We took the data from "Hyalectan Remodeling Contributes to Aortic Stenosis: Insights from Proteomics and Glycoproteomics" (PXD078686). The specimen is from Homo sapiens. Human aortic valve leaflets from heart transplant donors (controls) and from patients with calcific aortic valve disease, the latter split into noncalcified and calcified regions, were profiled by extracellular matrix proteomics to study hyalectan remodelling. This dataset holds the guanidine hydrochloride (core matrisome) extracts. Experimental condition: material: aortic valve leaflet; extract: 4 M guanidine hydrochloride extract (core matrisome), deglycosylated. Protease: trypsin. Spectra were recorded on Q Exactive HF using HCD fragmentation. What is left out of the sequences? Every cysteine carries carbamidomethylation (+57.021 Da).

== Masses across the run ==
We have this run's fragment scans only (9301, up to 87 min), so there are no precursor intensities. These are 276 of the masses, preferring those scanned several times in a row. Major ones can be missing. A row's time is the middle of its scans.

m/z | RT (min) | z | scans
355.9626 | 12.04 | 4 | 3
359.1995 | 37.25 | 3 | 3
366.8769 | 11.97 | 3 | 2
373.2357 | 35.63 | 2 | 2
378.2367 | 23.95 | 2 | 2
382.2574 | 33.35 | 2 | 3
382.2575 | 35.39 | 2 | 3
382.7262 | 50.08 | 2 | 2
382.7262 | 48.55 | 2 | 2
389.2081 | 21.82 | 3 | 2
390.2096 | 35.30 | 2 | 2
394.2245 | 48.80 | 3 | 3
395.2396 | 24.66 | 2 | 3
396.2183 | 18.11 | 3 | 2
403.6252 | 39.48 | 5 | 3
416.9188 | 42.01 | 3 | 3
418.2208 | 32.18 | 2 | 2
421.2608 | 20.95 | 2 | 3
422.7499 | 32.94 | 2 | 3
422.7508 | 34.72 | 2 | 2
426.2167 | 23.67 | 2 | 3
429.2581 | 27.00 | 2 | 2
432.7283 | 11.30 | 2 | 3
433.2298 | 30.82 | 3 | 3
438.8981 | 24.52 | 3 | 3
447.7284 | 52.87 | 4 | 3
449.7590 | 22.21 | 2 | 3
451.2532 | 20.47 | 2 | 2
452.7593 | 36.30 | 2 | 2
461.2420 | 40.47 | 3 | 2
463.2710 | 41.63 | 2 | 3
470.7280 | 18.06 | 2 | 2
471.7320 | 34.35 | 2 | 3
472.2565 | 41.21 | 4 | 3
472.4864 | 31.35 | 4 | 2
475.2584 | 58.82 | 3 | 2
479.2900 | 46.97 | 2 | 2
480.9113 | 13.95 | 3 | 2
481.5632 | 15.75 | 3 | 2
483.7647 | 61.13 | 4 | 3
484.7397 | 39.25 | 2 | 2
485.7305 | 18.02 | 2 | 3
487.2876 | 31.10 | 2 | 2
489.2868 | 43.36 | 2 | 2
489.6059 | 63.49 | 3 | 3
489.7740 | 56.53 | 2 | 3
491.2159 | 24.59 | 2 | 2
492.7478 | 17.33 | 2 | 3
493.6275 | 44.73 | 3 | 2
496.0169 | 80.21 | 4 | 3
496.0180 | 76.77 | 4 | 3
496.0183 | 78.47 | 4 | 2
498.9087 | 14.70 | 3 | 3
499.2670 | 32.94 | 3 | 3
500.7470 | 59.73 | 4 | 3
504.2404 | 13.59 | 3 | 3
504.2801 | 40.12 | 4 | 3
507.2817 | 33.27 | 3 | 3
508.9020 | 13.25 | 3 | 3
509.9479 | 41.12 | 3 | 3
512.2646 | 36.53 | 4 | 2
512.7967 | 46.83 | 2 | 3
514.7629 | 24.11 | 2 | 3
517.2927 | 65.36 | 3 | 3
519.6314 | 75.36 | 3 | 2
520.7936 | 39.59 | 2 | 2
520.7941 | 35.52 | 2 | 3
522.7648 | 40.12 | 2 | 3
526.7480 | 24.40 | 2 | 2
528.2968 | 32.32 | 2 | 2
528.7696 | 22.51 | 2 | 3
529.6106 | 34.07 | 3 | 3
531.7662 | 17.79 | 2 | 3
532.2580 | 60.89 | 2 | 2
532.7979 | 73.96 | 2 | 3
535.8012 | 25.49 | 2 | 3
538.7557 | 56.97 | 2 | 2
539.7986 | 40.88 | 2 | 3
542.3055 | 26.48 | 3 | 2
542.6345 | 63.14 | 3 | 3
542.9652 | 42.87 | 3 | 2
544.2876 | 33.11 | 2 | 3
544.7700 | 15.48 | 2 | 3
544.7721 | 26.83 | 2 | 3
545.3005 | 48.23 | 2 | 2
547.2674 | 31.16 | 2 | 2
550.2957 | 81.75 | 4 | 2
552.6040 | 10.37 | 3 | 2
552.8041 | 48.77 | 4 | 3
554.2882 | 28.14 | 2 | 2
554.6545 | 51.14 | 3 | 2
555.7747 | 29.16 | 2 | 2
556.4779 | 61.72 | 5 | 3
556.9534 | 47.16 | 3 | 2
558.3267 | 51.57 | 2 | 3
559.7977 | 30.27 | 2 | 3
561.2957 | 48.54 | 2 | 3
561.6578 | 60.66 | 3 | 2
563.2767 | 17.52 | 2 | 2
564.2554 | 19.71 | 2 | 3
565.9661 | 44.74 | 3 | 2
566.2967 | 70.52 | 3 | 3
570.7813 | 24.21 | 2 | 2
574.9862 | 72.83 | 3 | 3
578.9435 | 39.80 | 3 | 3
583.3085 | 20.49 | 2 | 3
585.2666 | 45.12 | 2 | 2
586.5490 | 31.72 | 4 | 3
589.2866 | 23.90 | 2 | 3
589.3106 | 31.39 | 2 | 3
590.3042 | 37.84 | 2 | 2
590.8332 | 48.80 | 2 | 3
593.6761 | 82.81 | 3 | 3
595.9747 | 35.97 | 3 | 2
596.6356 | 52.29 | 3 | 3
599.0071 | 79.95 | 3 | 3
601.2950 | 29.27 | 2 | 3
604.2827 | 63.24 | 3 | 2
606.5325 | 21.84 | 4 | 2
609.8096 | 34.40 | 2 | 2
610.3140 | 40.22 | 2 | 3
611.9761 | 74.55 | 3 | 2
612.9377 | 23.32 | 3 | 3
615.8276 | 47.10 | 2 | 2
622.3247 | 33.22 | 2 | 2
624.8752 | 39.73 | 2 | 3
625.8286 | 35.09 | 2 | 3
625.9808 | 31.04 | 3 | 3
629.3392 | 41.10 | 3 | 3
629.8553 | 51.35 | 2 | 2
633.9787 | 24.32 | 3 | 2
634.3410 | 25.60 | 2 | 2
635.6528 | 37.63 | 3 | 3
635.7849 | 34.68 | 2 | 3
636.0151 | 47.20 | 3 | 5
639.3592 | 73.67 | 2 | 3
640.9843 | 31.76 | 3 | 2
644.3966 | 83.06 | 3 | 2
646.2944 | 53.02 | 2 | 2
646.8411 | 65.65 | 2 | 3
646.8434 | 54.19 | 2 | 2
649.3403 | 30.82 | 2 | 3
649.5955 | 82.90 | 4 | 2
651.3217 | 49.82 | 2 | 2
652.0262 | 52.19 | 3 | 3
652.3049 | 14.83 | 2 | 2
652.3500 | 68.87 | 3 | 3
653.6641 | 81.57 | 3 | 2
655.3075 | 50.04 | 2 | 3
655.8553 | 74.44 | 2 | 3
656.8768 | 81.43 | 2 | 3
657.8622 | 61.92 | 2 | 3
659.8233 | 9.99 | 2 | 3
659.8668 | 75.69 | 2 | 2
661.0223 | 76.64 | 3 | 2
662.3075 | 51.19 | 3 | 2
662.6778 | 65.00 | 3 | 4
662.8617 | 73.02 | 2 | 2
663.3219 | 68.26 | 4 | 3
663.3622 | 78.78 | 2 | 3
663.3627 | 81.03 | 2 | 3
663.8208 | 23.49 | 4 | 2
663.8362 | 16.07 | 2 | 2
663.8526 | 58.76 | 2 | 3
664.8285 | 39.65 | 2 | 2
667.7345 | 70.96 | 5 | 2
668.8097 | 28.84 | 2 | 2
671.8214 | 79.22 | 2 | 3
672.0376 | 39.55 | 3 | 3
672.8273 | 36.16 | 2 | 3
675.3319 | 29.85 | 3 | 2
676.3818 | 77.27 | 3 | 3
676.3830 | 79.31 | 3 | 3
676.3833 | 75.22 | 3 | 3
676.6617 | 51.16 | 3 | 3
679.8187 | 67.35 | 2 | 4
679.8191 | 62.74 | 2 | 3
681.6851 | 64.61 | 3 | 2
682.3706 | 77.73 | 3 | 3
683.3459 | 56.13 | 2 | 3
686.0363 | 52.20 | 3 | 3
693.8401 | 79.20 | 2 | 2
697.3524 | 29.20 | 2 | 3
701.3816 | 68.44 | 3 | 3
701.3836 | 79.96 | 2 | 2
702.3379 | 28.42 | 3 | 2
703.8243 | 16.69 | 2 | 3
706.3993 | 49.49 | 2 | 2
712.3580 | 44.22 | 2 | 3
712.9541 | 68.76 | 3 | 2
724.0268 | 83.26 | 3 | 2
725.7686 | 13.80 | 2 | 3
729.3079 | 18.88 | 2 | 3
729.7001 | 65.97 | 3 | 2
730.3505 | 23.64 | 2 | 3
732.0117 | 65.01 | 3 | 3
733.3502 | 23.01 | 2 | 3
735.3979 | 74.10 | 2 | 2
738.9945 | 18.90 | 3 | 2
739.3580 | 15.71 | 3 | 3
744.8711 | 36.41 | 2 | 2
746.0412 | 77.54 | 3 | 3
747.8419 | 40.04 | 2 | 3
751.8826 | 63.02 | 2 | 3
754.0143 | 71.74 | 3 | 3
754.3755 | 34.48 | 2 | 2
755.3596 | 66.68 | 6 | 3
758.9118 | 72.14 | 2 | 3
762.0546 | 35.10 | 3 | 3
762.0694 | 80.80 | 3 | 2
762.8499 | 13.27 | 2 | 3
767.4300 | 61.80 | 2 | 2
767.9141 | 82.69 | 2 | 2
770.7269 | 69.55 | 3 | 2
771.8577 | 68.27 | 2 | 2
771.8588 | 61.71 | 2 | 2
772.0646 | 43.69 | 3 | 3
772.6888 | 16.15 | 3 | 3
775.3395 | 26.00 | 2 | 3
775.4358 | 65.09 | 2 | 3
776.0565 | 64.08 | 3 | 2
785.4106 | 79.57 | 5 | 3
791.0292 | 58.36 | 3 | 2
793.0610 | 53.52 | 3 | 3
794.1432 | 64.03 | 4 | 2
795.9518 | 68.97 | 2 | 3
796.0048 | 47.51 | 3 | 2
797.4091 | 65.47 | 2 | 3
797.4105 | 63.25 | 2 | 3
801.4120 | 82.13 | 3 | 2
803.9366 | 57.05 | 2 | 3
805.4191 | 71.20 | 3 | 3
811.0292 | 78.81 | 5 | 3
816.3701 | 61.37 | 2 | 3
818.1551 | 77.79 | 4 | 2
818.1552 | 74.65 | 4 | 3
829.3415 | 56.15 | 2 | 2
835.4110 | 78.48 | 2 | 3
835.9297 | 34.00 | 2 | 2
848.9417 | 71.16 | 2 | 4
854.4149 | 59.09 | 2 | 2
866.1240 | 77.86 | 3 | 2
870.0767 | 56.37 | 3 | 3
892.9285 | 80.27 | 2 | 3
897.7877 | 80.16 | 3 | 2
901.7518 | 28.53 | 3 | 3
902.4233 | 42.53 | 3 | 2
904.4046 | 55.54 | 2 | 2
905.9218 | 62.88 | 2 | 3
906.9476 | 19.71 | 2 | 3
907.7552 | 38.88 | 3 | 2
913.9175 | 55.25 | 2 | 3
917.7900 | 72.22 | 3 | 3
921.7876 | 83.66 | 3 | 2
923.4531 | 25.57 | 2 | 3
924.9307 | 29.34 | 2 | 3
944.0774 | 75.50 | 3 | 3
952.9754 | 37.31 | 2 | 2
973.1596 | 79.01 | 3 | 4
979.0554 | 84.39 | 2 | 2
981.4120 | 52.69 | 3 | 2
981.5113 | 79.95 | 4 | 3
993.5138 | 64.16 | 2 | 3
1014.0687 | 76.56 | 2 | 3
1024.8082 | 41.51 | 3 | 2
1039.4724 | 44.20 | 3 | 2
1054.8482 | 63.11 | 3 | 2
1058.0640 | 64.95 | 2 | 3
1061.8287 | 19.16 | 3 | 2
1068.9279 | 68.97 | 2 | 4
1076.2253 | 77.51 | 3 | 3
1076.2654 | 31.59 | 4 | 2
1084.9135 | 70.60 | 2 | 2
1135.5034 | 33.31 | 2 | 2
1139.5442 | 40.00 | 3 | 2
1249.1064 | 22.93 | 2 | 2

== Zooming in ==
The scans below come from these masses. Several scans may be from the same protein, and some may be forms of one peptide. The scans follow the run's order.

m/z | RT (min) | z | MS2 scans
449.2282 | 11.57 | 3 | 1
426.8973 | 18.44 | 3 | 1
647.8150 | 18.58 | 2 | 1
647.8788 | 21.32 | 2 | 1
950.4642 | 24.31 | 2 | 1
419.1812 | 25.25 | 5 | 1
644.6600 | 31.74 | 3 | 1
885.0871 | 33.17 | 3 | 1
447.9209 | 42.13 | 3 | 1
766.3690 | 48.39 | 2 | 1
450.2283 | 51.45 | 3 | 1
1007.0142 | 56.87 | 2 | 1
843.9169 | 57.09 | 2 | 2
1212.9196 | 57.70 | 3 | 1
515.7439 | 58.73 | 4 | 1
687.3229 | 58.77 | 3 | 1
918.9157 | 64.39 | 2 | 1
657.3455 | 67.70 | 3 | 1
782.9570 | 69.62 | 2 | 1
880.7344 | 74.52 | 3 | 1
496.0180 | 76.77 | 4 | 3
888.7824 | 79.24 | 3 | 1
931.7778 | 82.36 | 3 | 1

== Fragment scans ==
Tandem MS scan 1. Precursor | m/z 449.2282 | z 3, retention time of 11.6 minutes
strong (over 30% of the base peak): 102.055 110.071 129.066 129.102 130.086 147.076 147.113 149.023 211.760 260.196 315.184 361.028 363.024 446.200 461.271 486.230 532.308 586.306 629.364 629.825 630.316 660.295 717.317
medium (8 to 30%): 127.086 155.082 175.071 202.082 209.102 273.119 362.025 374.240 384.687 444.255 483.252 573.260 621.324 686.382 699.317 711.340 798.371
Assignments:
717.317  b7
532.308  y5
129.102  y1-18
147.113  y1
147.076  a2
660.295  b6
461.271  y4
130.086  y1-17
315.184  y6^2
586.306  y11^2
629.825  y12^2
260.196  y2
486.230  int DRVD
446.200  b4
629.364  y6
686.382  y7
175.071  b2
127.086  int GP-28
202.082  int SN
374.240  y3
273.119  int ASN
483.252  int PASNL
155.082  int GP
Top candidate: SSDRVDGPASNLK [very high]

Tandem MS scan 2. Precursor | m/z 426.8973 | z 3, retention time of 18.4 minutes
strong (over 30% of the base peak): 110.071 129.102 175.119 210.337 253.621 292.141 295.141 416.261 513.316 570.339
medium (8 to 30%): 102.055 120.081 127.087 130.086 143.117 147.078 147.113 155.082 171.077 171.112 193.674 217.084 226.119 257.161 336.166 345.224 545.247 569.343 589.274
Assignments:
513.316  y5
175.119  y1
416.261  y4
155.082  b2
127.087  a2
345.224  y3
257.161  y5^2
Top candidate: GPLPQASDPAVAR [high]

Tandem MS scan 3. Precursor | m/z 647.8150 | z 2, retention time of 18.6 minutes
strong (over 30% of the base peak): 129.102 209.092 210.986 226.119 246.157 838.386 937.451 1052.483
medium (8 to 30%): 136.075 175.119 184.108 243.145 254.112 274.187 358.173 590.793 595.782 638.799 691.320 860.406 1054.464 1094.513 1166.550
Assignments:
1052.483  y8
838.386  y6
937.451  y7
226.119  b2-17
274.187  y2
358.173  b3
691.320  y5
175.119  y1
243.145  b2
590.793  y9^2
Top candidate: NKDVFQCEVR [very high]

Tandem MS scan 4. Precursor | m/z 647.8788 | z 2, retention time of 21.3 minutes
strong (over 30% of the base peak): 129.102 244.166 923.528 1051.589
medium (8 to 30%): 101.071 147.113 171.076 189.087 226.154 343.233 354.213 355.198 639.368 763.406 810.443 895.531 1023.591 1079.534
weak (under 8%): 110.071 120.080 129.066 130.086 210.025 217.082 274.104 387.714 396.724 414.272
Assignments:
244.166  y2
129.102  y1-18
147.113  y1
226.154  b2
130.086  y1-17
387.714  y8-17^2
120.080  imm. F
Top candidate: KPKFGFGAKSPK picked at isotope +3 [low]; alternatively ELGRPKELQPK [very low]; alternatively RPASPISTIQPK [very low]
Different peptides fit this precursor.

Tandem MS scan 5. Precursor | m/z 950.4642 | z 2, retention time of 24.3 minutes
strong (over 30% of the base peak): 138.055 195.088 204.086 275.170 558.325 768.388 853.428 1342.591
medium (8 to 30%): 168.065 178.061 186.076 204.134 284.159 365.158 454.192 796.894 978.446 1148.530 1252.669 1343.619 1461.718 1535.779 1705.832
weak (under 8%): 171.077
Assignments:
768.388  y16^2
558.325  y6
853.428  y18^2
195.088  b2
1342.591  b14
275.170  y3
204.134  y2
1705.832  y18
454.192  int P(ox)GP(ox)P(ox)G
284.159  int GLP(ox)
1535.779  y16
1252.669  y13
365.158  b4
796.894  y17^2
171.077  int P(ox)G
Top candidate: GHP(ox)GP(ox)P(ox)GPP(ox)GEQGLP(ox)GLAGK [very low]; alternatively GHP(ox)GPP(ox)GP(ox)P(ox)GEQGLP(ox)GLAGK [very low]
The fragments leave the site open.

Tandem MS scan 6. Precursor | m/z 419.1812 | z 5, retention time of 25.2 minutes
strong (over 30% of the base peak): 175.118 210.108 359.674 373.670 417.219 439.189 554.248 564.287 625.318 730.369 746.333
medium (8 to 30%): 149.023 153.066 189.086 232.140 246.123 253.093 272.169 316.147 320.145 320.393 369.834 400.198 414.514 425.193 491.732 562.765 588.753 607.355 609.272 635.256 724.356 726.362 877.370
Assignments:
417.219  y4
373.670  b6^2
564.287  y5
439.189  b7^2
746.333  b6
175.118  y1
232.140  y2
609.272  b5
877.370  b7
Top candidate: RHEEGHMLN(deam)CTCFGQGR picked at isotope +2 [high]

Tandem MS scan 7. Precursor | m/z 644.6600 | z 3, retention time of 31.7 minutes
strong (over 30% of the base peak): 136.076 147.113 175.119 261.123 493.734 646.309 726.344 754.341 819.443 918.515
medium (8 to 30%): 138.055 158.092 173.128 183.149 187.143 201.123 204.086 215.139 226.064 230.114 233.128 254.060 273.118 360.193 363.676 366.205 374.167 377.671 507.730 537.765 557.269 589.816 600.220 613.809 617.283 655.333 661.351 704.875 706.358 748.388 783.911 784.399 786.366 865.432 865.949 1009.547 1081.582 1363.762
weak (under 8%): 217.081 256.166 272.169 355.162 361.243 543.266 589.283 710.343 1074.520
Assignments:
754.341  b6
136.076  imm. Y
147.113  y1
726.344  a6
819.443  y7
918.515  y8
377.671  b6^2
617.283  b5
507.730  b8^2
786.366  b13^2
1081.582  y9
557.269  b9^2
706.358  y6
655.333  b11-18^2
613.809  b10^2
360.193  int PYV
589.816  y10^2
589.283  a5
361.243  y3
Top candidate: NMRSQHPYVLTEDTLK [very high]

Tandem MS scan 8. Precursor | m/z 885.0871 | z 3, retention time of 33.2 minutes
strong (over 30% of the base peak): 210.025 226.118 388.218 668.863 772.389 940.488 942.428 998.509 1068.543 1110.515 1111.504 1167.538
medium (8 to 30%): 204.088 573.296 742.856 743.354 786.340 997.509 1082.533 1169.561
Assignments: none made
Top candidate: unknown

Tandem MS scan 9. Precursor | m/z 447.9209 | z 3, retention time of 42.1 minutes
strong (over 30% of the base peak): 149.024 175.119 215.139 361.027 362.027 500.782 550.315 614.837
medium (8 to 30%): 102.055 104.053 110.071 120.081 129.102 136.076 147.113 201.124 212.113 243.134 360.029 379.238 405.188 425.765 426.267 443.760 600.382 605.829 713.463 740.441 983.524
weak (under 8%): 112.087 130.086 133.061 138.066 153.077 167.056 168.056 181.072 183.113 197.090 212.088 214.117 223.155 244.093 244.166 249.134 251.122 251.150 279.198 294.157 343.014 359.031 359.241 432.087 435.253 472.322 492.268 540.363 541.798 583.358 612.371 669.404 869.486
Assignments:
550.315  y9^2
215.139  a2
614.837  y10^2
500.782  y8^2
175.119  y1
243.134  b2
379.238  y6^2
605.829  y10-18^2
102.055  imm. E
740.441  y6-17
983.524  y8-17
443.760  y7^2
112.087  imm. R-17
214.117  int VN
669.404  y5-17
869.486  y7-17
279.198  y4^2
244.093  int NE
492.268  y8-17^2
540.363  y4-17
541.798  y9-17^2
Top candidate: LEVNEAELLRR [very high]

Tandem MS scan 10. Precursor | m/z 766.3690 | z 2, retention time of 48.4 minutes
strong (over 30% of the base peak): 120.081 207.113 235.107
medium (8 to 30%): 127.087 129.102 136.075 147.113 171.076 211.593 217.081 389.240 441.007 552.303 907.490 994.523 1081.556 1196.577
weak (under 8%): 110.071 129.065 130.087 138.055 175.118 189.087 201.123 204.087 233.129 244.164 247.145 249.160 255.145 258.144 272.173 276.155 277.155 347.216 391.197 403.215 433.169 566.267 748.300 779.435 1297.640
Assignments:
207.113  a2
235.107  b2
120.081  imm. F
552.303  y4
1081.556  y10
907.490  y8
994.523  y9
136.075  imm. Y
129.102  y1-18
217.081  int TD
389.240  y3
147.113  y1
1196.577  y11
258.144  y2-18
1297.640  y12
276.155  y2
779.435  y6
129.065  int GA
391.197  int NIY
249.160  int IY-28
277.155  int IY
433.169  b4-18
189.087  int TD-28
130.087  y1-17
Top candidate: SFTDSSGANIYLEK [very high]

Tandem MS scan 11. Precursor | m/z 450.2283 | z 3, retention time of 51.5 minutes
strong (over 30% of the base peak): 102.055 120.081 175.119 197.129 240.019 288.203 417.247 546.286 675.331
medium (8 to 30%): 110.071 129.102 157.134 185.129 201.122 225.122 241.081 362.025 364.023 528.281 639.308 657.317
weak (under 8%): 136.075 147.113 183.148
Assignments:
546.286  y4
175.119  y1
288.203  y2
102.055  imm. E
417.247  y3
201.122  b2
528.281  y4-18
136.075  imm. Y
Top candidate: LSEYPNVEELR [high]

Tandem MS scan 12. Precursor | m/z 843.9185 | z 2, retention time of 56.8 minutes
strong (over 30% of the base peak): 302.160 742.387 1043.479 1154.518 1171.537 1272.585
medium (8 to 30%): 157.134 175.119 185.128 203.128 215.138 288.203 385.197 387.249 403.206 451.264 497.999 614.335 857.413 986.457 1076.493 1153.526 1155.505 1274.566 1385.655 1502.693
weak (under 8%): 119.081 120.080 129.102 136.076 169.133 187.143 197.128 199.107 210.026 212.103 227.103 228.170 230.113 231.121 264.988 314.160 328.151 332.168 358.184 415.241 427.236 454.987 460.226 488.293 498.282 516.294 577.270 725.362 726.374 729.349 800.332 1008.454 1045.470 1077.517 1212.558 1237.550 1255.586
Assignments: none made
Top candidate: unidentified

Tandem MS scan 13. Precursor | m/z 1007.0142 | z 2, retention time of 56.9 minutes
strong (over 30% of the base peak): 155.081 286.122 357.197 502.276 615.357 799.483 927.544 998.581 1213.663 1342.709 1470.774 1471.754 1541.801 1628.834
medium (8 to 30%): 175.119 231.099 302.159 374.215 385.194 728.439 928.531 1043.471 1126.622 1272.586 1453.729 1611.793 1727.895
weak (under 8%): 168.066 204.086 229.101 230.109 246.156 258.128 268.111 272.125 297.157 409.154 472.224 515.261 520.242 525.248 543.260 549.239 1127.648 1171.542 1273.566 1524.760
Assignments:
1628.834  y15
1213.663  y11
1342.709  y12
615.357  y5
1541.801  y14
286.122  b3
1470.774  y13
998.581  y9
799.483  y7
357.197  a4
927.544  y8
502.276  y4
155.081  b2
1126.622  y10
175.119  y1
374.215  y3
728.439  y6
1453.729  y13-17
1727.895  y16
1611.793  y15-17
385.194  b4
229.101  int PM
246.156  y2
543.260  b6
525.248  b6-18
472.224  b5
1524.760  y14-17
258.128  a3
268.111  b3-18
515.261  a6
Top candidate: GPMVSAQESQAQAILQQAR [very high]

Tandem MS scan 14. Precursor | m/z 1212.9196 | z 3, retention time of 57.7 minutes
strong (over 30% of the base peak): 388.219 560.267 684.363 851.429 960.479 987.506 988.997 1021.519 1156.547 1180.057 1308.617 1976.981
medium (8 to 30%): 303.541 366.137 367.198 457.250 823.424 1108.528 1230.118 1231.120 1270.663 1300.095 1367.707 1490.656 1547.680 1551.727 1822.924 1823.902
Assignments: none made
Top candidate: unassigned

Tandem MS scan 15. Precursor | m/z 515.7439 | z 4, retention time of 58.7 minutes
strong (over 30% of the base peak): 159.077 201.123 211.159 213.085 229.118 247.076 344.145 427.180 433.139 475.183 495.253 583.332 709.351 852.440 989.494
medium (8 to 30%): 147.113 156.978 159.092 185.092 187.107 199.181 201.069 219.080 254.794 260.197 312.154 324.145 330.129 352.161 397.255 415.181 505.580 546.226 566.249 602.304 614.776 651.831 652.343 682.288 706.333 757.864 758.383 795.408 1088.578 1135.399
Assignments:
201.123  int DI-28
852.440  y7
247.076  b2
213.085  int PD
427.180  int PDVD
229.118  int DI
989.494  y8
495.253  y8^2
344.145  int DID
583.332  y4
709.351  y12^2
475.183  b4
260.197  y2
795.408  y6
324.145  int WH
651.831  y11^2
147.113  y1
397.255  y3
546.226  b5
757.864  y13^2
219.080  a2
602.304  y10^2
352.161  int DVH
312.154  int PDV
415.181  int DIDA
330.129  int DVD
1088.578  y9
505.580  y13^3
185.092  int PD-28
159.092  imm. W
Top candidate: MDIDAPDVDVHGPDWHLK [very high]

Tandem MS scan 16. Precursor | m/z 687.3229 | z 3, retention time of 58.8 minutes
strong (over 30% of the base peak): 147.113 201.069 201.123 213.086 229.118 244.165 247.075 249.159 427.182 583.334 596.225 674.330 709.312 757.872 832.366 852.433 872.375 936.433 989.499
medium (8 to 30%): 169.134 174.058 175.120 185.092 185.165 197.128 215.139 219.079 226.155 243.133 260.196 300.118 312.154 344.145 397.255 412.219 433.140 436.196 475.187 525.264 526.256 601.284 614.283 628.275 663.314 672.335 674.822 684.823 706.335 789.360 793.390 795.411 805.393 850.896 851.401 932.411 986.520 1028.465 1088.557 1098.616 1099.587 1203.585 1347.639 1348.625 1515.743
Same neutral mass as scan 15, in a different charge state and at about the same time. Recurring here: scan 15's y2, y3, y4, y6, y7, y8, y9 and y13^2.
Assignments:
247.075  b2
852.433  y7
757.872  y13^2
427.182  int PDVD
989.499  y8
832.366  b15^2
583.334  y4
147.113  y1
344.145  int DID
1203.585  y10
219.079  a2
793.390  y14^2
795.411  y6
851.401  y15^2+i
397.255  y3
260.196  y2
850.896  y15^2
1088.557  y9
475.187  b4
312.154  int PDV
Top candidate: MDIDAPDVDVHGPDWHLK [very high]
Further peaks fit a co-eluting peptide: HQGSELHFPSVQPSDAGVYICTCR [z=4] - y1 175.120, y3 436.196, y4 596.225, y5 709.312, b7 789.360, y6 872.375, b8 936.433, y8 1028.465, b12 1347.639

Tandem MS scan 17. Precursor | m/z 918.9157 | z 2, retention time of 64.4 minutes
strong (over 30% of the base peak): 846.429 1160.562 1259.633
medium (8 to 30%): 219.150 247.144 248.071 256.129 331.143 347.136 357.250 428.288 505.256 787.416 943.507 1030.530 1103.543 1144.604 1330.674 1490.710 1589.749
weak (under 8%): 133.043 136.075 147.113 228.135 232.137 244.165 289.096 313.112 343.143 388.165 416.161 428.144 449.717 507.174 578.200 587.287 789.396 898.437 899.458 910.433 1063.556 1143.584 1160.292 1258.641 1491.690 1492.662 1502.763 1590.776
Assignments:
1160.562  y11
1259.633  y12
846.429  y8
1490.710  y14
248.071  b2
1103.543  y10
331.143  int VCA
1330.674  y13
505.256  y4
347.136  b3
1589.749  y15
388.165  int CAVG
578.200  b5
789.396  y7
133.043  imm. C(cam)
232.137  y2
507.174  b4
228.135  int AVG
Top candidate: SCVCAVGWAGNGILCGR [very high]

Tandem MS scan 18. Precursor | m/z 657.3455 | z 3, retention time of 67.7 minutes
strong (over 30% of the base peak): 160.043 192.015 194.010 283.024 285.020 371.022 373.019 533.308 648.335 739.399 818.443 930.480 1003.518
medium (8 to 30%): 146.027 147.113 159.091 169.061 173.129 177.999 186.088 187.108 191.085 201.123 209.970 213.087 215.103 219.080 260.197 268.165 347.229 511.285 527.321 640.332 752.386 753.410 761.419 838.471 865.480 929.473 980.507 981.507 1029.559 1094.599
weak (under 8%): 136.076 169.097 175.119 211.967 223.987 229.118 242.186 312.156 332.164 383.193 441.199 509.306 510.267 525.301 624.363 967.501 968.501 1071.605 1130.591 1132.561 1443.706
Assignments:
818.443  y7
533.308  y4
739.399  b7
1003.518  y9
648.335  y5
838.471  b8
347.229  y3
527.321  b5
147.113  y1
215.103  b2
761.419  y6
929.473  y8-17
187.108  a2
159.091  imm. W
260.197  y2
242.186  y2-18
509.306  b5-18
968.501  b9+i
1132.561  y10
383.193  int APDV
312.156  int PDV
1443.706  y13
967.501  b9
441.199  int PDVE
Top candidate: VDIKAPDVEGQGLDWSLK [very high]
Further peaks fit a co-eluting peptide: M(ox)ALDIEIATYR [z=2] - y1 175.119, b2 219.080, b3 332.164, y4 510.267, y7 865.480, y8 980.507

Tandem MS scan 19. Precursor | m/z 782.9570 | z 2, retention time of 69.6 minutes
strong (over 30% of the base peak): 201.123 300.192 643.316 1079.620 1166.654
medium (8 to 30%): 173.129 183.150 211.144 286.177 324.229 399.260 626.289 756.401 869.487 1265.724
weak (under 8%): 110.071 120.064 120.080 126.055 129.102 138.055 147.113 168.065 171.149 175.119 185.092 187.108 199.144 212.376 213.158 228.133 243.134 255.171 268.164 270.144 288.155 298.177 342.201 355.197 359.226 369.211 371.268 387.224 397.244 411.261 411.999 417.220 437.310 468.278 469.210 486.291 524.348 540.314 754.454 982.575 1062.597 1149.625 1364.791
Assignments:
1079.620  y9
643.316  y5
300.192  b3
201.123  b2
1166.654  y10
173.129  a2
756.401  y6
869.487  y7
1265.724  y11
626.289  y5-17
324.229  int PIL
399.260  b4
286.177  int VVS
183.150  int PI-28
211.144  int PI
187.108  int VS
199.144  int VV
175.119  y1
411.261  int SPIL
486.291  b5
417.220  y3
268.164  int VVS-18
982.575  y8
171.149  int VV-28
298.177  int SPI
468.278  b5-18
1364.791  y12
437.310  int PILI
1062.597  y9-17
371.268  a4
540.314  y9^2
1149.625  y10-17
185.092  int SP
213.158  int IV
397.244  int VSPI
Top candidate: SIVVSPILIPENQR [very high]

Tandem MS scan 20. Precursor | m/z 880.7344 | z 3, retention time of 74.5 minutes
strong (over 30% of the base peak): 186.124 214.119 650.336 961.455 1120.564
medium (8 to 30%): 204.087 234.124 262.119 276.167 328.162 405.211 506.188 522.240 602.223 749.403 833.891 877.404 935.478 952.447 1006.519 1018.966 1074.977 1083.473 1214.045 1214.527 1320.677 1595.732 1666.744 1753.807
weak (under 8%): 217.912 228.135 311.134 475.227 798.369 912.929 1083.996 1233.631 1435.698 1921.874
Assignments:
186.124  a2
214.119  b2
328.162  b3
276.167  y2
405.211  y3
506.188  int NFED
602.223  int PASACD
311.134  b3-17
475.227  b4
Top candidate: NVNFEDPASACDSINAWVKN(deam)ETR picked at isotope +2 [low]; alternatively NVNFEDPASACDSIN(deam)AWVKNETR picked at isotope +2 [very low]

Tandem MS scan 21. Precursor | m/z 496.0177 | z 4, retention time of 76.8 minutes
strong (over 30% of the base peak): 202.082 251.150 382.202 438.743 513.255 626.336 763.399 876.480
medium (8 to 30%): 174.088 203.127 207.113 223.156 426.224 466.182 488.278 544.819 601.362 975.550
Assignments: none made
Top candidate: no reliable match

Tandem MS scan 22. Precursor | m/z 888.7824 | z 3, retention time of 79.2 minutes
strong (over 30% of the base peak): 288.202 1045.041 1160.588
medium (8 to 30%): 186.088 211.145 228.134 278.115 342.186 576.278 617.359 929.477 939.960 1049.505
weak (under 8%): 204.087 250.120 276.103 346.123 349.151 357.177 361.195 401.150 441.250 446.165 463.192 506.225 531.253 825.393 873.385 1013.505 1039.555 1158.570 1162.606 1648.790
Assignments:
288.202  y2
186.088  b2
342.186  int PIM
617.359  y5
576.278  b5
349.151  b3
463.192  b4
446.165  b4-17
1158.570  y10
441.250  int PIMV
Top candidate: ANYNLPIMVTDSGKPPMTN(deam)ITDLR picked at isotope +2 [high]

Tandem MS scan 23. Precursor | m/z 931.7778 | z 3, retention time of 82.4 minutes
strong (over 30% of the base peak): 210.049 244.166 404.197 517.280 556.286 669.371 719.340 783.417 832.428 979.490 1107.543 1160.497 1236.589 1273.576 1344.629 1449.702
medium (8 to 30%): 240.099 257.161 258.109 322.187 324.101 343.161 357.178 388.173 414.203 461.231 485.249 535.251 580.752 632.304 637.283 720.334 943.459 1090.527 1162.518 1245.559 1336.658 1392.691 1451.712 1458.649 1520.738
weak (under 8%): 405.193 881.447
Assignments:
719.340  y6
979.490  y8
1160.497  b10
832.428  y7
1236.589  y10
404.197  y3
244.166  y2
783.417  b7
517.280  y4
1449.702  y13
1107.543  y9
556.286  b5
669.371  b6
1273.576  b11
1344.629  b12
632.304  y5
1090.527  y9-17
258.109  int EQ
322.187  b3
1520.738  y14
580.752  b10^2
485.249  b4
1458.649  b14
943.459  b8
240.099  int EQ-18
637.283  b11^2
1392.691  y12
343.161  int GGVE
357.178  int VEQ
Top candidate: AIHYALNCCGLAGGVEQFISDICPK [very high]

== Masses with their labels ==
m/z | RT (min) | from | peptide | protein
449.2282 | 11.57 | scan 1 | SSDRVDGPASNLK | COL6A3
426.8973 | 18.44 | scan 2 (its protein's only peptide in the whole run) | GPLPQASDPAVAR | ARHGEF5 (rests on one peptide)
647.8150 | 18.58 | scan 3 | NKDVFQCEVR | SERPINE2
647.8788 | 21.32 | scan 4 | KPKFGFGAKSPK picked at isotope +3 (only a guess) | AHNAK, if the peptide is right
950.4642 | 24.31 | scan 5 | GHP(ox)GP(ox)P(ox)GPP(ox)GEQGLP(ox)GLAGK (only a guess) | COL5A1, if the peptide is right
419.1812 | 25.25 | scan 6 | RHEEGHMLN(deam)CTCFGQGR picked at isotope +2 | FN1
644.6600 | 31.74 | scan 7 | NMRSQHPYVLTEDTLK | COL6A3
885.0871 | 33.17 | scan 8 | unknown | -
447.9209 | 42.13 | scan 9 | LEVNEAELLRR | CAVIN1
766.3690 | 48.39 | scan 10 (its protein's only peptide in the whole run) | SFTDSSGANIYLEK | METRNL (rests on one peptide)
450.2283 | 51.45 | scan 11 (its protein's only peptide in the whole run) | LSEYPNVEELR | ARHGEF12 (rests on one peptide)
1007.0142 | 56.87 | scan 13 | GPMVSAQESQAQAILQQAR | COL5A1
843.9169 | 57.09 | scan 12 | unknown | -
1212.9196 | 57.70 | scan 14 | unknown | -
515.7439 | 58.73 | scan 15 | MDIDAPDVDVHGPDWHLK | AHNAK
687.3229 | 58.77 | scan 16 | MDIDAPDVDVHGPDWHLK | AHNAK
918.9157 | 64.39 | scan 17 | SCVCAVGWAGNGILCGR | COMP
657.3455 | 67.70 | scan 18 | VDIKAPDVEGQGLDWSLK | AHNAK
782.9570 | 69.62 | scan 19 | SIVVSPILIPENQR | CDH13
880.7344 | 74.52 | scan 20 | NVNFEDPASACDSINAWVKN(deam)ETR picked at isotope +2 (only a guess) | SERPINE2, if the peptide is right
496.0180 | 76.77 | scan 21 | unknown | -
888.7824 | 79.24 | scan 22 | ANYNLPIMVTDSGKPPMTN(deam)ITDLR picked at isotope +2 | CDH13
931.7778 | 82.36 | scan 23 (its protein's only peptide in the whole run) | AIHYALNCCGLAGGVEQFISDICPK | CD9 (rests on one peptide)

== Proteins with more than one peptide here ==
- Scans 1 and 7: 2 peptides of Collagen alpha-3(VI) chain (COL6A3, P12111). These scans cover residues 952-964 and 1916-1931 of its 3177 residues.
- Scans 15, 16 and 18: 2 peptides of Neuroblast differentiation-associated protein AHNAK (AHNAK, Q09666). These scans cover residues 1108-1125 and 2030-2047 of its 5890 residues. Scan 4 may belong here too.
- Scans 19 and 22: 2 peptides of Cadherin-13 (CDH13, P55290). These scans cover residues 139-152 and 653-676 of its 713 residues.